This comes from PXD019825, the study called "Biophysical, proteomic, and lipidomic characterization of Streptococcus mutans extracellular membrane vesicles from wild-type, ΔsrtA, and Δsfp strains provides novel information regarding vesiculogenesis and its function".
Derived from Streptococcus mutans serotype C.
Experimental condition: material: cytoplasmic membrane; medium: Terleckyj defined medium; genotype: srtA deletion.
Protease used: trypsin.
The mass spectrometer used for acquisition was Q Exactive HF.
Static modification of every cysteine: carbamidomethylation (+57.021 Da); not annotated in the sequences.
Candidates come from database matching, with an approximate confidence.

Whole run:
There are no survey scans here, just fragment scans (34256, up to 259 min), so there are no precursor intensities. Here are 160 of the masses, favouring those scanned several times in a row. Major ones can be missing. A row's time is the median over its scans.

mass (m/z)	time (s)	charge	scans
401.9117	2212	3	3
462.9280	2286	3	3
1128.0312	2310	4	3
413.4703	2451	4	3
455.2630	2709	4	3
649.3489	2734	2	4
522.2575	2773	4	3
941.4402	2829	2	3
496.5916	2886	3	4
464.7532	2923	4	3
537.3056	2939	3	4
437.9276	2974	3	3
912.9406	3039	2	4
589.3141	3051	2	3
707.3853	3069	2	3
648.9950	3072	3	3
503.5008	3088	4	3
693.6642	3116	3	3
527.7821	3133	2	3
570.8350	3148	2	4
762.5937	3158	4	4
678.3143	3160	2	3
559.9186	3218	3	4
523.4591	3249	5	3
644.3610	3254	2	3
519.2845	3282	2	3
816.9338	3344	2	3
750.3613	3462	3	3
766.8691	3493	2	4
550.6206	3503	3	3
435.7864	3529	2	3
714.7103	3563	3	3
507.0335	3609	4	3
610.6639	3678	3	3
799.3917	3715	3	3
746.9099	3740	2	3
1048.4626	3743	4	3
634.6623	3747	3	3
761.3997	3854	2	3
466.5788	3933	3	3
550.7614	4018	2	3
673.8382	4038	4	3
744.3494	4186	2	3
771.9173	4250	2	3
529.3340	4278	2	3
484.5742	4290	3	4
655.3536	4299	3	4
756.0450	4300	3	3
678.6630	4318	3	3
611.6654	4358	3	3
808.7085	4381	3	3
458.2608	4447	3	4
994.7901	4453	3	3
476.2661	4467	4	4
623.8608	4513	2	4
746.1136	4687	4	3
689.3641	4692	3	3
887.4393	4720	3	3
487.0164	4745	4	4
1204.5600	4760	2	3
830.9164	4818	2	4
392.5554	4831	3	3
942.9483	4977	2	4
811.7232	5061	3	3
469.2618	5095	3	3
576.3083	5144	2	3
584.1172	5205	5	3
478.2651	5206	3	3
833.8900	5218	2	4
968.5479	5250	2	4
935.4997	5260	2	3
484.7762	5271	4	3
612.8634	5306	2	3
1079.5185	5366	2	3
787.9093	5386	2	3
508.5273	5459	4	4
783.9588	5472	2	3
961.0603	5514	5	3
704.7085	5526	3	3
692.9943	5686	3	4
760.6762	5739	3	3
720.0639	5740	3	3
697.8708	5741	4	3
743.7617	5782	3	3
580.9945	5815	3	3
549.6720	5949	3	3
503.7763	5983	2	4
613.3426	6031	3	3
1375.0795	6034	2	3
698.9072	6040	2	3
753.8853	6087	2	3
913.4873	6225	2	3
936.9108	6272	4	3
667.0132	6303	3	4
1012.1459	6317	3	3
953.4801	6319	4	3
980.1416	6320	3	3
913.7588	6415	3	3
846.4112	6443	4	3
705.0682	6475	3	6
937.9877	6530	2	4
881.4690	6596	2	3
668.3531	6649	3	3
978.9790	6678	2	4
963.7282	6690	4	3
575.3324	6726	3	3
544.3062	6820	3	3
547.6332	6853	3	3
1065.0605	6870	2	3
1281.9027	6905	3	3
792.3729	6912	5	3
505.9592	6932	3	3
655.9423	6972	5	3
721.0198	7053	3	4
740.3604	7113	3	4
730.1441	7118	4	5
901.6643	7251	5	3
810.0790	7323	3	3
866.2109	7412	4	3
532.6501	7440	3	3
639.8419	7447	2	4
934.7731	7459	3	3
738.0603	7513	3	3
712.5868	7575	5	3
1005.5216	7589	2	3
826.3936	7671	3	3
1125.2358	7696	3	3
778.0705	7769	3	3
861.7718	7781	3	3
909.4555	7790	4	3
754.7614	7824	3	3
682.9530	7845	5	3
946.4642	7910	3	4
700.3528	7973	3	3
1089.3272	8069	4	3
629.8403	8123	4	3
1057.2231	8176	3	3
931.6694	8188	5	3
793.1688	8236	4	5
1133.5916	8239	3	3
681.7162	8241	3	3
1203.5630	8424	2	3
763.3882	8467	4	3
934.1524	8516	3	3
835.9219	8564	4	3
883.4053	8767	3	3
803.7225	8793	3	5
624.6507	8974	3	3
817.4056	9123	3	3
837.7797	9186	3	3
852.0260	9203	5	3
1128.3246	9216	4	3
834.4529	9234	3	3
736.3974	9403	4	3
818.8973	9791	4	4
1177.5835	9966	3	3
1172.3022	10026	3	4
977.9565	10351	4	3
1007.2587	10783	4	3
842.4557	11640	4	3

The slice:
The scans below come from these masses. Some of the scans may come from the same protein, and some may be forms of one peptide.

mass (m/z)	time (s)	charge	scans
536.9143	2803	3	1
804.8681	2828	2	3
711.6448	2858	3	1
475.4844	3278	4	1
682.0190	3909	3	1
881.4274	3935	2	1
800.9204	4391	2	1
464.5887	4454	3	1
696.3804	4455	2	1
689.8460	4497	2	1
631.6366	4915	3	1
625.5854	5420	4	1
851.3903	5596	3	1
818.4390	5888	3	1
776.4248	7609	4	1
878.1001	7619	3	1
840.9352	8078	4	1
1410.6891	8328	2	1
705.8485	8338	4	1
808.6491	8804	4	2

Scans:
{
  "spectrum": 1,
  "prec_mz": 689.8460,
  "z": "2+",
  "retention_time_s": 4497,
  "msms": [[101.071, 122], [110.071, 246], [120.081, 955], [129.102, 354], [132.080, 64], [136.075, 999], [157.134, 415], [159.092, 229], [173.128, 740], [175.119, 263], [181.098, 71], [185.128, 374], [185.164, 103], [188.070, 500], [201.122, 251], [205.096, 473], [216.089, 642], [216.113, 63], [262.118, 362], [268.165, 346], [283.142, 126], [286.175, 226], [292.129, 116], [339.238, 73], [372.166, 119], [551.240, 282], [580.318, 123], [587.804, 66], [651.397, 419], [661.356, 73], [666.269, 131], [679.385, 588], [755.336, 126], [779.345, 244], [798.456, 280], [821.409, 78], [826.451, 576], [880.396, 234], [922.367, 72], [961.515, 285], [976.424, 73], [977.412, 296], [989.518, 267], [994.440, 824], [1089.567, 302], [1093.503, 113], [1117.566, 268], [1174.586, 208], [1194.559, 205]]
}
Possible peptides:
1) ALTVNTLDNMMR | 99%
Protein: Extracellular solute-binding protein (IGS65_008825, A0AAX1K1Z1)
What each peak is:
994.44 y8
157.13 a2
185.13 b2
268.17 b3-H2O
977.41 y8-NH3
551.24 y4
175.12 y1
779.35 y6
880.40 y7
286.18 b3
1194.56 y10
666.27 y5
1093.50 y9
976.42 y8-H2O

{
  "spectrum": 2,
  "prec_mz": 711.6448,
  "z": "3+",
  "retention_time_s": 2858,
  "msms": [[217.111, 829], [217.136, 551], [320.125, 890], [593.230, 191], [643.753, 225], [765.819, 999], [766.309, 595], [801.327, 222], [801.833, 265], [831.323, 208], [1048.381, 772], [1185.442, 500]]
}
Possible peptides:
1) GDFVIAPFTHGCGHCAACR | 90%
Protein: Zinc-dependent alcohol dehydrogenase family protein (IGS65_009140, A0AAX1K303)
What each peak is:
765.82 y13++
320.13 b3
1048.38 y9
1185.44 y10
801.83 y14++ isotope
643.75 y11++
801.33 y14++
831.32 y7
593.23 y10++

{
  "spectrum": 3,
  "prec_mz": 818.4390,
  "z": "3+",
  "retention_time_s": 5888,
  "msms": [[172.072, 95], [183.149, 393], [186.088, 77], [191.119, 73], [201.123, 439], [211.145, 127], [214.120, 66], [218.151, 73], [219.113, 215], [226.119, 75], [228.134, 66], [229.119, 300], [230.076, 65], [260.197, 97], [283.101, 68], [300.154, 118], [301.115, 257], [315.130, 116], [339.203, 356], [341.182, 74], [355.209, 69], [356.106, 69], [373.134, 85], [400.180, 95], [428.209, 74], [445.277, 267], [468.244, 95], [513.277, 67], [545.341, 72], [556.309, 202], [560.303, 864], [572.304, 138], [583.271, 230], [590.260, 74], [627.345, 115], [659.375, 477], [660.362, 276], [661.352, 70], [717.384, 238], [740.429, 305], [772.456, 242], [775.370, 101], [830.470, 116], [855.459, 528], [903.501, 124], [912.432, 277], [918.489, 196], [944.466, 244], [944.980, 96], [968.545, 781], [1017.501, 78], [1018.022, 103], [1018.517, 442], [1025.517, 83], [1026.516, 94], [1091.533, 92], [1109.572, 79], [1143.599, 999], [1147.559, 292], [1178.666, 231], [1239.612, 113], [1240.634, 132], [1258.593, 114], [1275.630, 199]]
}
Possible peptides:
1) KANEIAIDLPIQEDMLVN(+0.98)GQIK | 99%
Protein: Xaa-Pro dipeptidyl-peptidase (pepX, Q8DVS2)
What each peak is:
560.30 y5
968.55 b9
855.46 b8
659.38 y6
1018.52 y9
201.12 internal ID-CO
183.15 internal LP-CO
339.20 internal PIQ
740.43 b7
229.12 internal ID
1147.56 y10
445.28 y4
301.12 internal N(+0.98)GQ
772.46 y7
1178.67 b11
583.27 internal PIQED
556.31 b5
1275.63 y11
211.15 internal LP
903.50 y8
300.15 internal AID
315.13 internal ANE
627.35 b6
1258.59 y11-NH3
260.20 y2
468.24 internal PIQE
400.18 internal VN(+0.98)GQ
373.13 internal QED
186.09 internal AN

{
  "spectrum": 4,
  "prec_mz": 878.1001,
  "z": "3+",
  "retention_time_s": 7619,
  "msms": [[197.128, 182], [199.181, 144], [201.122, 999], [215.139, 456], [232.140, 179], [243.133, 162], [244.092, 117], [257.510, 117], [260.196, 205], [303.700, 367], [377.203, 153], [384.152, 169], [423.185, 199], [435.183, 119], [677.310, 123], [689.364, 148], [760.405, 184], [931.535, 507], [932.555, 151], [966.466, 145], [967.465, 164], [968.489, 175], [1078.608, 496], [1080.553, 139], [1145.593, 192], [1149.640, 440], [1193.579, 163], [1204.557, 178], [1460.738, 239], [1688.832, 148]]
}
Possible peptides:
1) SLEGNTVENDLSDIQKEIEEELK | 90%
Protein: Extracellular solute-binding protein (IGS65_008825, A0AAX1K1Z1)
What each peak is:
201.12 b2
1460.74 y12
260.20 y2
1145.59 y9
760.41 y6
1688.83 y14
966.47 y16++
Probably co-isolated: EIDTFAFALTGLVTEK (2+), giving b2 243.13, y3 377.20, b6 677.31, y9 931.54, y10 1078.61, y11 1149.64

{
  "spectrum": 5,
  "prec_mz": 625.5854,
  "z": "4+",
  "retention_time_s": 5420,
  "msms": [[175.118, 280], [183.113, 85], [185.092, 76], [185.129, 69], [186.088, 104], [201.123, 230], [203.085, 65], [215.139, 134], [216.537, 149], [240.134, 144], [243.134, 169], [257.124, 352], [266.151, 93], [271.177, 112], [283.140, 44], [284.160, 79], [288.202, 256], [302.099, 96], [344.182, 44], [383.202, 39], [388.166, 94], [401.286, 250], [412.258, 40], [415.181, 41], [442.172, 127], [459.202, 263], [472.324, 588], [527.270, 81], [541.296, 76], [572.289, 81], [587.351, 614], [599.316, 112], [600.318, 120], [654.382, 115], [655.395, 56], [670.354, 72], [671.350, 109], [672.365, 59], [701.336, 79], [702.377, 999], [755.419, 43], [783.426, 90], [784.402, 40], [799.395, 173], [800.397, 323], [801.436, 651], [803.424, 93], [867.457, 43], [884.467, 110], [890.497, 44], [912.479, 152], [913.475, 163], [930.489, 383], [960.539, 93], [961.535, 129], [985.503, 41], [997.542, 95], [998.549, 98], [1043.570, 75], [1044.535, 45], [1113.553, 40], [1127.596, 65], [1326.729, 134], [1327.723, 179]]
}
Possible peptides:
1) AGQMAIETIEKPSVIEVDDAIIR with an M+1 precursor | 99%
Protein: Zinc-dependent alcohol dehydrogenase family protein (IGS65_009140, A0AAX1K303)
What each peak is:
702.38 y6
587.35 y5
472.32 y4
930.49 y8
257.12 b3
175.12 y1
459.20 b5
288.20 y2
401.29 y3
1327.72 y12 isotope
243.13 internal IE
913.48 y8-H2O isotope
912.48 y8-H2O
1326.73 y12
215.14 internal TI
442.17 b5-NH3
271.18 y2-NH3
186.09 internal GQ
302.10 internal DDA
388.17 b4
266.15 internal PSV-H2O
572.29 b6
284.16 internal PSV
185.09 internal PS
1043.57 y9
185.13 internal AI
203.09 internal MA
344.18 internal IET
890.50 y16-H2O++
415.18 internal DDAI
412.26 internal KPSV

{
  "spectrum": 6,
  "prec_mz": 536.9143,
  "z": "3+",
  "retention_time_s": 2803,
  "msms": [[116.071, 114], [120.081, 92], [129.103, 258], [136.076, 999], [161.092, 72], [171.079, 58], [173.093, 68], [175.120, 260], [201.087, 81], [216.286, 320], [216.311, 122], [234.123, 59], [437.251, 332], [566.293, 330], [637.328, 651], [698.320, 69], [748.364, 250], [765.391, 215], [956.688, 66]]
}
Possible peptides:
1) STNFSSGYQAEYVR | 90%
Protein: Zinc-dependent alcohol dehydrogenase family protein (IGS65_009140, A0AAX1K303)
What each peak is:
136.08 imm(Y)
637.33 y5
437.25 y3
566.29 y4
175.12 y1
748.36 y6-NH3
765.39 y6
120.08 imm(F)
201.09 internal AE
161.09 a2
173.09 internal AE-CO
171.08 b2-H2O

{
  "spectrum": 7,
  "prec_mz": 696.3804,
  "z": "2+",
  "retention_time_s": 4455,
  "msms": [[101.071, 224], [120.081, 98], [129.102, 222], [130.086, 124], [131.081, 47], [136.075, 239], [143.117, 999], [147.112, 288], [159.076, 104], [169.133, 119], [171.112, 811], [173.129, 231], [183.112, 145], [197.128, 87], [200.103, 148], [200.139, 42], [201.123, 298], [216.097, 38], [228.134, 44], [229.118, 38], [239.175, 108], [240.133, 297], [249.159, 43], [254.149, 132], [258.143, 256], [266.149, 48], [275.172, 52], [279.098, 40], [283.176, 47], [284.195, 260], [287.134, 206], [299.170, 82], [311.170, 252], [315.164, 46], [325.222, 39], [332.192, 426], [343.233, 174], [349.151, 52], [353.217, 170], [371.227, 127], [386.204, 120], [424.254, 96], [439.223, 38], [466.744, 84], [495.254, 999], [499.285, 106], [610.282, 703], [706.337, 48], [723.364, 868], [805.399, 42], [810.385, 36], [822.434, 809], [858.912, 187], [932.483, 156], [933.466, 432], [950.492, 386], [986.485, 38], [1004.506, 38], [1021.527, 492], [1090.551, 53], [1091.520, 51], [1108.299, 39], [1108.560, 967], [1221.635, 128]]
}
Possible peptides:
1) GLLSAQVLDYGQK | 99%
Protein: Xaa-Pro dipeptidyl-peptidase (pepX, Q8DVS2)
What each peak is:
143.12 a2
495.25 y4
1108.56 y10
723.36 y6
171.11 b2
822.43 y7
610.28 y5
1021.53 y9
933.47 y8-NH3
332.19 y3
950.49 y8
201.12 internal LS
147.11 y1
284.20 b3
258.14 y2-NH3
136.08 imm(Y)
173.13 internal LS-CO
101.07 imm(Q)
129.10 y1-H2O
287.13 internal SAQ
343.23 a4
353.22 b4-H2O
932.48 y8-H2O
200.10 internal AQ
183.11 internal LS-H2O
1221.64 y11
371.23 b4
130.09 y1-NH3
386.20 internal SAQV
159.08 internal SA
424.25 b5-H2O
466.74 y8-H2O++
299.17 internal AQV
1090.55 y10-H2O
349.15 internal YGQ
275.17 y2
706.34 y6-NH3
131.08 internal SA-CO
315.16 y3-NH3
228.13 internal QV
200.14 internal QV-CO
805.40 y7-NH3
279.10 internal DY
1004.51 y9-NH3
229.12 internal LD

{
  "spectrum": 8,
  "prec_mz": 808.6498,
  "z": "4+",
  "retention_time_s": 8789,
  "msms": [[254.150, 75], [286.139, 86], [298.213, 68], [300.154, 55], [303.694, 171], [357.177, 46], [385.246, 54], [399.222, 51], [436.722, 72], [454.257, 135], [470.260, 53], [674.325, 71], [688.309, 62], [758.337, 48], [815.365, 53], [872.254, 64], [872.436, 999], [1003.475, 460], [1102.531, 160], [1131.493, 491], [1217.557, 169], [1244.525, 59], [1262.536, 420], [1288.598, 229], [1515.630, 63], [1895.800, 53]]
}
Possible peptides:
1) IPGQPSDYSEGMIASLLALADVMPTGYHAAR | 90%
Protein: Zinc-dependent alcohol dehydrogenase family protein (IGS65_009140, A0AAX1K303)
What each peak is:
872.44 y8
1131.49 b11
1003.48 y9
1262.54 b12
1288.60 y12
1217.56 y11
1102.53 y10
454.26 y4
286.14 internal ADV
436.72 y8++
674.33 y6
298.21 internal LLA
1244.53 b12-H2O
300.15 internal LAD
385.25 internal IASL
399.22 internal LADV

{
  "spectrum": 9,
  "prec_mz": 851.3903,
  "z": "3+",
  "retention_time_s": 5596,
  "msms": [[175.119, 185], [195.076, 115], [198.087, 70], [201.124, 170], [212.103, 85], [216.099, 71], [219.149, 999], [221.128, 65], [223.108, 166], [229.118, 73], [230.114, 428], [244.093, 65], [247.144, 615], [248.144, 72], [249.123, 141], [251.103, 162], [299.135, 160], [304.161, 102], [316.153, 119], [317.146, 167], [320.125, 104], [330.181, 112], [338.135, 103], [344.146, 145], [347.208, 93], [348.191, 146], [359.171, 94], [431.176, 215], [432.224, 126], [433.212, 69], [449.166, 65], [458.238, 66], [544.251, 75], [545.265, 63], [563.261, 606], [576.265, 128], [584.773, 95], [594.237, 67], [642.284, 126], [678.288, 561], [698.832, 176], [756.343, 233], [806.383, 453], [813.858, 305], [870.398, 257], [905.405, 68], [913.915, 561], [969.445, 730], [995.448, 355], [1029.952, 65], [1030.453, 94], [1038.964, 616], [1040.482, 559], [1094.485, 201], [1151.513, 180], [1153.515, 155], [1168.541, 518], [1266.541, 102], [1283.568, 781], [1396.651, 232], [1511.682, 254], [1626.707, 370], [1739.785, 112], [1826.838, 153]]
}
Possible peptides:
1) VFTQSYSLDDIDQAYKDMQER | 99%
Protein: Zinc-dependent alcohol dehydrogenase family protein (IGS65_009140, A0AAX1K303)
What each peak is:
219.15 a2
1283.57 y10
969.45 y7
1038.96 y17++
247.14 b2
563.26 y4
678.29 y5
913.92 y15++
1040.48 y8
1168.54 y9
806.38 y6
230.11 internal TQ
1626.71 y13
995.45 b17++
813.86 y13++
870.40 y14++
1511.68 y12
756.34 y12++
1396.65 y11
431.18 internal SLDD
1094.49 y18-NH3++
175.12 y1
1151.51 y9-NH3
698.83 y11++
201.12 internal SL
317.15 internal TQS
223.11 internal SY-CO
251.10 internal SY
299.14 internal TQS-H2O
1153.52 y19++
1826.84 y15
348.19 b3
344.15 internal LDD
249.12 internal FT
576.27 y9-NH3++
432.22 y3
642.28 y10++
316.15 internal SLD
1739.79 y14
330.18 b3-H2O
320.13 internal SYS-H2O
338.14 internal SYS
304.16 y2
1266.54 y10-NH3
584.77 y9++
1030.45 y17-NH3++
212.10 internal TQ-H2O
229.12 internal LD
216.10 internal QS
198.09 internal QS-H2O
905.41 y15-NH3++
458.24 b4-H2O
221.13 internal FT-CO
1029.95 y17-H2O++
244.09 internal DQ

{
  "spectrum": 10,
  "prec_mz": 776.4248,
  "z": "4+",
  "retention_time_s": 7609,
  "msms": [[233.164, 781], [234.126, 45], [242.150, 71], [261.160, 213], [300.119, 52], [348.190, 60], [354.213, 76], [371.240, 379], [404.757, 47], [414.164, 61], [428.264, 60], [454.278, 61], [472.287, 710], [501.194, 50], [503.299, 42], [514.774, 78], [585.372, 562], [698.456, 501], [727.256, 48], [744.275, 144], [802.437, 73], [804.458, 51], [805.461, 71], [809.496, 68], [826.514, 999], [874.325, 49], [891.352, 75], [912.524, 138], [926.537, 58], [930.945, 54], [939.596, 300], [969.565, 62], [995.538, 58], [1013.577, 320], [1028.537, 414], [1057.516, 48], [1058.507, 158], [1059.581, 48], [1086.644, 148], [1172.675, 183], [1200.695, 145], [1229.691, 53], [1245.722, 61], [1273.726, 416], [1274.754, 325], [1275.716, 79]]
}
Possible peptides:
1) FISPIRPFTLTPSDNSENFIQLITPVR | 90%
Protein: Beta sliding clamp (dnaN, A0AAX1K1D9)
What each peak is:
826.51 y7
233.16 a2
472.29 y4
585.37 y5
698.46 y6
1273.73 b11
371.24 y3
939.60 y8
261.16 b2
1172.68 b10
1200.70 y10
354.21 y3-NH3
242.15 internal IQ
809.50 y7-NH3
454.28 y4-H2O
414.16 internal PSDN
348.19 b3
300.12 internal PSD
501.19 internal PSDNS
1059.58 b9
404.76 y7-H2O++

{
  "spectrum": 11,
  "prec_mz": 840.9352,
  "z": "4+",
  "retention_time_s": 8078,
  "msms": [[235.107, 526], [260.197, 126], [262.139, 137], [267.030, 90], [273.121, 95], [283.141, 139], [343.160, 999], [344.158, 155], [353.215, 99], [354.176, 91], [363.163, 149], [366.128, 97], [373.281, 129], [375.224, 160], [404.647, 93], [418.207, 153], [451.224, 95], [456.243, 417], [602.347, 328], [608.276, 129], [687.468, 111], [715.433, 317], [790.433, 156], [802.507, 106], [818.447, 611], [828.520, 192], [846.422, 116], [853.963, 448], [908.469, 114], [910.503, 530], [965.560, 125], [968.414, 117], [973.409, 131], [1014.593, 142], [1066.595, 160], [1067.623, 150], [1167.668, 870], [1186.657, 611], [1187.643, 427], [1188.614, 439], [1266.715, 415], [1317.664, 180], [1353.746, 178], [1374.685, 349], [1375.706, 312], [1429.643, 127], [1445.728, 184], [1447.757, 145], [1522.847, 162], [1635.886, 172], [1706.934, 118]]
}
Possible peptides:
1) DINLSDYFFQNAIIAGGPASVTTYDKSVLLK | 90%
Protein: Zinc-dependent alcohol dehydrogenase family protein (IGS65_009140, A0AAX1K303)
What each peak is:
343.16 b3
1167.67 y10
818.45 y16++
910.50 y18++
853.96 y17++
1188.61 y23-NH3++
456.24 b4
1266.72 y11
1353.75 y12
1635.89 y16
1066.60 y9
283.14 internal AGGP
373.28 y3
260.20 y2
965.56 y8
1706.93 y17
968.41 b8
687.47 y6
802.51 y7
366.13 internal SDY

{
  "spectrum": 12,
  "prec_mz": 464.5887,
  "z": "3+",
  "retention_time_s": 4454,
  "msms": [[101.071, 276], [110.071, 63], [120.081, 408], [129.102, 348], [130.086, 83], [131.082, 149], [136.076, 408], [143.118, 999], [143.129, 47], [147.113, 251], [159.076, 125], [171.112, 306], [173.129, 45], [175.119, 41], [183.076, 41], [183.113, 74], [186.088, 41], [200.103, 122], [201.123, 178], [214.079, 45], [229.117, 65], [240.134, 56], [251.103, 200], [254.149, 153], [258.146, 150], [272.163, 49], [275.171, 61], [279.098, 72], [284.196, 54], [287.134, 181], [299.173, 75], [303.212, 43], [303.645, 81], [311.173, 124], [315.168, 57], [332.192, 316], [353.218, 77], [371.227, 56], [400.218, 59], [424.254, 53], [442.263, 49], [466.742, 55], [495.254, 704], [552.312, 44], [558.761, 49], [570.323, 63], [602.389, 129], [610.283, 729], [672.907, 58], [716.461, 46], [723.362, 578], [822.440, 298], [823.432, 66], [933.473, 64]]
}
Same neutral mass as scan 7, at another charge and at about the same time. Recurring here: scan 7's b4, y1, y2, y3, y4, y5, y6 and y7.
Possible peptides:
1) GLLSAQVLDYGQK | 99%
Protein: Xaa-Pro dipeptidyl-peptidase (pepX, Q8DVS2)
What each peak is:
143.12 a2
610.28 y5
495.25 y4
723.36 y6
136.08 imm(Y)
129.10 y1-H2O
332.19 y3
171.11 b2
822.44 y7
101.07 imm(Q)
147.11 y1
251.10 internal DY-CO
287.13 internal SAQ
201.12 internal LS
258.15 y2-NH3
131.08 internal SA-CO
159.08 internal SA
200.10 internal AQ
130.09 y1-NH3
353.22 b4-H2O
299.17 internal AQV
183.11 internal LS-H2O
279.10 internal DY
229.12 internal LD
933.47 y8-NH3
570.32 b6
275.17 y2
400.22 internal LSAQ
315.17 y3-NH3
371.23 b4
466.74 y8-H2O++
284.20 b3
424.25 b5-H2O
442.26 b5
173.13 internal LS-CO
552.31 b6-H2O
186.09 internal GQ

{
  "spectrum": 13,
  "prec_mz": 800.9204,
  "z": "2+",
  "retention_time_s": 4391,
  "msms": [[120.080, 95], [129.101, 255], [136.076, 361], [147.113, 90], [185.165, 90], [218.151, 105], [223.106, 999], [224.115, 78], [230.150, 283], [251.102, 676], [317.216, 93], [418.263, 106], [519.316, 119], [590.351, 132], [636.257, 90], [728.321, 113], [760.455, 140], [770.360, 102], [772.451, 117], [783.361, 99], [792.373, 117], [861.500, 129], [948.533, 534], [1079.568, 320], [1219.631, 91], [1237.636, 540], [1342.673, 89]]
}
Possible peptides:
1) SYLGTMSTGLATTGIK | 90%
Protein: Xaa-Pro dipeptidyl-peptidase (pepX, Q8DVS2)
What each peak is:
223.11 a2
251.10 b2
1237.64 y13
948.53 y10
136.08 imm(Y)
1079.57 y11
129.10 y1-H2O
760.46 y8
590.35 y6
861.50 y9
519.32 y5
418.26 y4
317.22 y3
1219.63 y13-H2O
147.11 y1

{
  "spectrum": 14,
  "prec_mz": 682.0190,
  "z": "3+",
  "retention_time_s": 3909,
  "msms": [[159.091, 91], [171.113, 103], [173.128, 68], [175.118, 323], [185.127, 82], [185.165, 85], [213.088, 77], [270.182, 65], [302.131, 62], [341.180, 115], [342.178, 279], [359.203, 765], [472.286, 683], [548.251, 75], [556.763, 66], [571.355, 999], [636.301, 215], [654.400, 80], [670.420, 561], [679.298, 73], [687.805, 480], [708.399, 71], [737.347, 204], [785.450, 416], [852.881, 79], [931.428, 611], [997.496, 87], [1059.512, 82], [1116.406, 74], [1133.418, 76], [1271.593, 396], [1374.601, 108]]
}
Possible peptides:
1) KLTLDHSSDDFDVVIPSR | 99%
Protein: Beta sliding clamp (dnaN, A0AAX1K1D9)
What each peak is:
571.36 b5
359.20 y3
472.29 y4
670.42 y6
687.81 b12++
785.45 y7
175.12 y1
342.18 y3-NH3
737.35 b13++
1374.60 b12
997.50 b9
548.25 b10-NH3++
679.30 b12-NH3++
708.40 b6
556.76 b10++

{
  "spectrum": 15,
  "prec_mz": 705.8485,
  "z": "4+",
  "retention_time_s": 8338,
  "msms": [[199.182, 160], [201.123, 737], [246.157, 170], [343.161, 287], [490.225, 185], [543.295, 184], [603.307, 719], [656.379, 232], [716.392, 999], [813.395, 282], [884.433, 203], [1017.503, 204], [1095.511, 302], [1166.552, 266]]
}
Possible peptides:
1) DINLSDYFFQNAIIAGGPASVTTYDK | 60%
Protein: Zinc-dependent alcohol dehydrogenase family protein (IGS65_009140, A0AAX1K303), if the peptide is right
What each peak is:
201.12 a2
1095.51 y11
343.16 b3
813.40 y7
1166.55 y12
884.43 y8

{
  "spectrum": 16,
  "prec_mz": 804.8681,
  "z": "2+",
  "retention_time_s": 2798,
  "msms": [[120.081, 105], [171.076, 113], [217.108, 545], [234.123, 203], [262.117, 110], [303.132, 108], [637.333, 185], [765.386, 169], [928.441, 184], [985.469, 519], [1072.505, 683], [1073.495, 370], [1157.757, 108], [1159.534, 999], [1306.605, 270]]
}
Possible peptides:
1) STNFSSGYQAEYVR | 99%
Protein: Zinc-dependent alcohol dehydrogenase family protein (IGS65_009140, A0AAX1K303)
What each peak is:
1159.53 y10
1072.51 y9
985.47 y8
1306.61 y11
234.12 internal NF-CO
637.33 y5
928.44 y7
765.39 y6
171.08 b2-H2O
262.12 internal NF
303.13 b3
120.08 imm(F)

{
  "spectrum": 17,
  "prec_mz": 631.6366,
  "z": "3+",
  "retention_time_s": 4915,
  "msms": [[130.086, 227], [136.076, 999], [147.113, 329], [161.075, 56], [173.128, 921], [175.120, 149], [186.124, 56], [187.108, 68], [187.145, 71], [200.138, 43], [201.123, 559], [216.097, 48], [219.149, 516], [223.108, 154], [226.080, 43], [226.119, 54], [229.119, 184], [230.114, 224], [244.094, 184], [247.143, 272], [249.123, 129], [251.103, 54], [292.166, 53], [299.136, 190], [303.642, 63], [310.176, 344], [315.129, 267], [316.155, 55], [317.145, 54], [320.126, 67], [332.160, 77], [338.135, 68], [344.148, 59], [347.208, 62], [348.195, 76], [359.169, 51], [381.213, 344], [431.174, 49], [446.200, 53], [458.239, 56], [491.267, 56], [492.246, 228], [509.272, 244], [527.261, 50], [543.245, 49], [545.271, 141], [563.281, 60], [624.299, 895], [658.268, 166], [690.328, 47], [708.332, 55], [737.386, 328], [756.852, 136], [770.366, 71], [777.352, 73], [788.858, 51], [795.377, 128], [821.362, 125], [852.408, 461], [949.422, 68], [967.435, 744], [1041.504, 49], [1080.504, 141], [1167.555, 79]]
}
Compared with scan 9, this peptide measures about 659.26 Da lighter. The peaks in common include that scan's b2 and b3. Moved by the same mass: scan 9's y7 to 310.18 (y2 here), y8 to 381.21 (y3 here), y9 to 509.27 (y4 here), y10 to 624.30 (y5 here), y11 to 737.39 (y6 here).
Possible peptides:
1) VFTQSYSLDDIDQAYK | 99%
Protein: Zinc-dependent alcohol dehydrogenase family protein (IGS65_009140, A0AAX1K303)
What each peak is:
136.08 imm(Y)
173.13 internal SL-CO
624.30 y5
967.44 y8
201.12 internal SL
219.15 a2
852.41 y7
381.21 y3
310.18 y2
147.11 y1
737.39 y6
247.14 b2
315.13 internal DQA
509.27 y4
492.25 y4-NH3
130.09 y1-NH3
230.11 internal TQ
299.14 internal TQS-H2O
229.12 internal LD
244.09 internal DQ
223.11 internal SY-CO
545.27 b5-H2O
249.12 internal FT
1167.56 y10
348.20 b3
949.42 y8-H2O
338.14 internal SYS
320.13 internal SYS-H2O
563.28 b5
458.24 b4-H2O
708.33 b6-H2O
317.15 internal TQS
251.10 internal SY
292.17 y2-H2O
431.17 internal SLDD
216.10 internal QS

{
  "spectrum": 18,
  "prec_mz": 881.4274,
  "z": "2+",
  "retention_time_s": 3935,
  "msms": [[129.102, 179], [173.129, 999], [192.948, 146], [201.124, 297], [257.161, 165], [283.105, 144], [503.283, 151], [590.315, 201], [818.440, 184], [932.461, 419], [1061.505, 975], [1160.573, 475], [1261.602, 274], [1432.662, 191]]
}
Possible peptides:
1) SLEGNTVENDLSDIQK | 99%
Protein: Extracellular solute-binding protein (IGS65_008825, A0AAX1K1Z1)
What each peak is:
173.13 a2
1061.51 y9
1160.57 y10
932.46 y8
201.12 b2
1261.60 y11
590.32 y5
818.44 y7
129.10 y1-H2O
257.16 y2-H2O
503.28 y4

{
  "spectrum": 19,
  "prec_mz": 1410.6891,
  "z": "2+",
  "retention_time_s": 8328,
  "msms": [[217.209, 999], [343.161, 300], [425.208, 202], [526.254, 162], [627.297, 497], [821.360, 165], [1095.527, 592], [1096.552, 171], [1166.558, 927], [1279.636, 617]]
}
Against scan 11, this peptide measures about 540.35 Da lighter. The peaks in common include that scan's b3. Shifted by that mass: that scan's y8 to 425.21 (y3 here), y9 to 526.25 (y4 here), y16 to 1095.53 (y11 here).
Possible peptides:
1) DINLSDYFFQNAIIAGGPASVTTYDK | 90%
Protein: Zinc-dependent alcohol dehydrogenase family protein (IGS65_009140, A0AAX1K303)
What each peak is:
1166.56 y12
1279.64 y13
1095.53 y11
627.30 y5
343.16 b3
425.21 y3
821.36 b7
526.25 y4

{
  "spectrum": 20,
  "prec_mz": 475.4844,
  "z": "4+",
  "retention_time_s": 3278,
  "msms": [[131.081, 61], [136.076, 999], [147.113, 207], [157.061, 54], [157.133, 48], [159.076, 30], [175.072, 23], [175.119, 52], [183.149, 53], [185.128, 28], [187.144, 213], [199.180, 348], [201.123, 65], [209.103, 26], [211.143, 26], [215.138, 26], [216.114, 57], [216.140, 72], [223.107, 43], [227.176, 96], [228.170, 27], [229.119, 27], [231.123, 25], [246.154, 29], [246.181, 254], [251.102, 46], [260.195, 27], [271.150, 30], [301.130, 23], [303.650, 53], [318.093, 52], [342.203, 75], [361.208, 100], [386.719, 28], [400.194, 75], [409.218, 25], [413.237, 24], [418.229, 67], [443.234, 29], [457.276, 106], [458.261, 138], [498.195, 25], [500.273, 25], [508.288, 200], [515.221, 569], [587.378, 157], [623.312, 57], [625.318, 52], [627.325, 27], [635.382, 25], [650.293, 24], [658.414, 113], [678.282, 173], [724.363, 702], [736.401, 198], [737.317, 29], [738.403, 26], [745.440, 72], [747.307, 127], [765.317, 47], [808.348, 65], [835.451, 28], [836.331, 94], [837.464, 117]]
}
Possible peptides:
1) YSDDYHAFKHDLFLK | 90%
Protein: Xaa-Pro dipeptidyl-peptidase (pepX, Q8DVS2)
What each peak is:
136.08 imm(Y)
147.11 y1
318.09 internal SDD
251.10 b2
223.11 a2
386.72 y6++
260.20 y2
635.38 y5

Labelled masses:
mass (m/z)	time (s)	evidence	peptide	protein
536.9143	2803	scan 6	STNFSSGYQAEYVR	Zinc-dependent alcohol dehydrogenase family protein (A0AAX1K303)
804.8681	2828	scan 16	STNFSSGYQAEYVR	Zinc-dependent alcohol dehydrogenase family protein (A0AAX1K303)
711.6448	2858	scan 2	GDFVIAPFTHGCGHCAACR	Zinc-dependent alcohol dehydrogenase family protein (A0AAX1K303)
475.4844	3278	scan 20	YSDDYHAFKHDLFLK	pepX
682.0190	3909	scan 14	KLTLDHSSDDFDVVIPSR	dnaN
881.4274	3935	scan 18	SLEGNTVENDLSDIQK	Extracellular solute-binding protein (A0AAX1K1Z1)
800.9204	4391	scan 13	SYLGTMSTGLATTGIK	pepX
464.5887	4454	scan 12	GLLSAQVLDYGQK	pepX
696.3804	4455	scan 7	GLLSAQVLDYGQK	pepX
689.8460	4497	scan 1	ALTVNTLDNMMR	Extracellular solute-binding protein (A0AAX1K1Z1)
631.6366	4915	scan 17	VFTQSYSLDDIDQAYK	Zinc-dependent alcohol dehydrogenase family protein (A0AAX1K303)
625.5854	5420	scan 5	AGQMAIETIEKPSVIEVDDAIIR with an M+1 precursor	Zinc-dependent alcohol dehydrogenase family protein (A0AAX1K303)
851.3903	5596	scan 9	VFTQSYSLDDIDQAYKDMQER	Zinc-dependent alcohol dehydrogenase family protein (A0AAX1K303)
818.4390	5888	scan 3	KANEIAIDLPIQEDMLVN(+0.98)GQIK	pepX
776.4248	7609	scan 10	FISPIRPFTLTPSDNSENFIQLITPVR	dnaN
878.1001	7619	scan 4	SLEGNTVENDLSDIQKEIEEELK	Extracellular solute-binding protein (A0AAX1K1Z1)
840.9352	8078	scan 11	DINLSDYFFQNAIIAGGPASVTTYDKSVLLK	Zinc-dependent alcohol dehydrogenase family protein (A0AAX1K303)
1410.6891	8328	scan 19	DINLSDYFFQNAIIAGGPASVTTYDK	Zinc-dependent alcohol dehydrogenase family protein (A0AAX1K303)
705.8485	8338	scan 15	DINLSDYFFQNAIIAGGPASVTTYDK (uncertain)	Zinc-dependent alcohol dehydrogenase family protein (A0AAX1K303), if the peptide is right
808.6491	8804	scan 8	IPGQPSDYSEGMIASLLALADVMPTGYHAAR	Zinc-dependent alcohol dehydrogenase family protein (A0AAX1K303)

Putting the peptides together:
- Scans 1, 4 and 18: 3 peptides of Extracellular solute-binding protein (IGS65_008825, A0AAX1K1Z1). These scans cover residues 377-388 and 413-435 of its 435 residues.
- Scans 2, 5, 6, 8, 9, 11, 16, 17 and 19: 8 peptides of Zinc-dependent alcohol dehydrogenase family protein (IGS65_009140, A0AAX1K303). These scans cover residues 9-31, 79-97, 110-123, 134-164, 276-306 and 318-338 of its 349 residues. Scan 15 may belong here too.
- Scans 3, 7, 12, 13 and 20: 4 peptides of Xaa-Pro dipeptidyl-peptidase (pepX, Q8DVS2). These scans cover residues 349-364, 580-616 and 628-640 of its 758 residues.
- Scans 10 and 14: 2 peptides of Beta sliding clamp (dnaN, A0AAX1K1D9). These scans cover residues 189-206 and 350-376 of its 378 residues.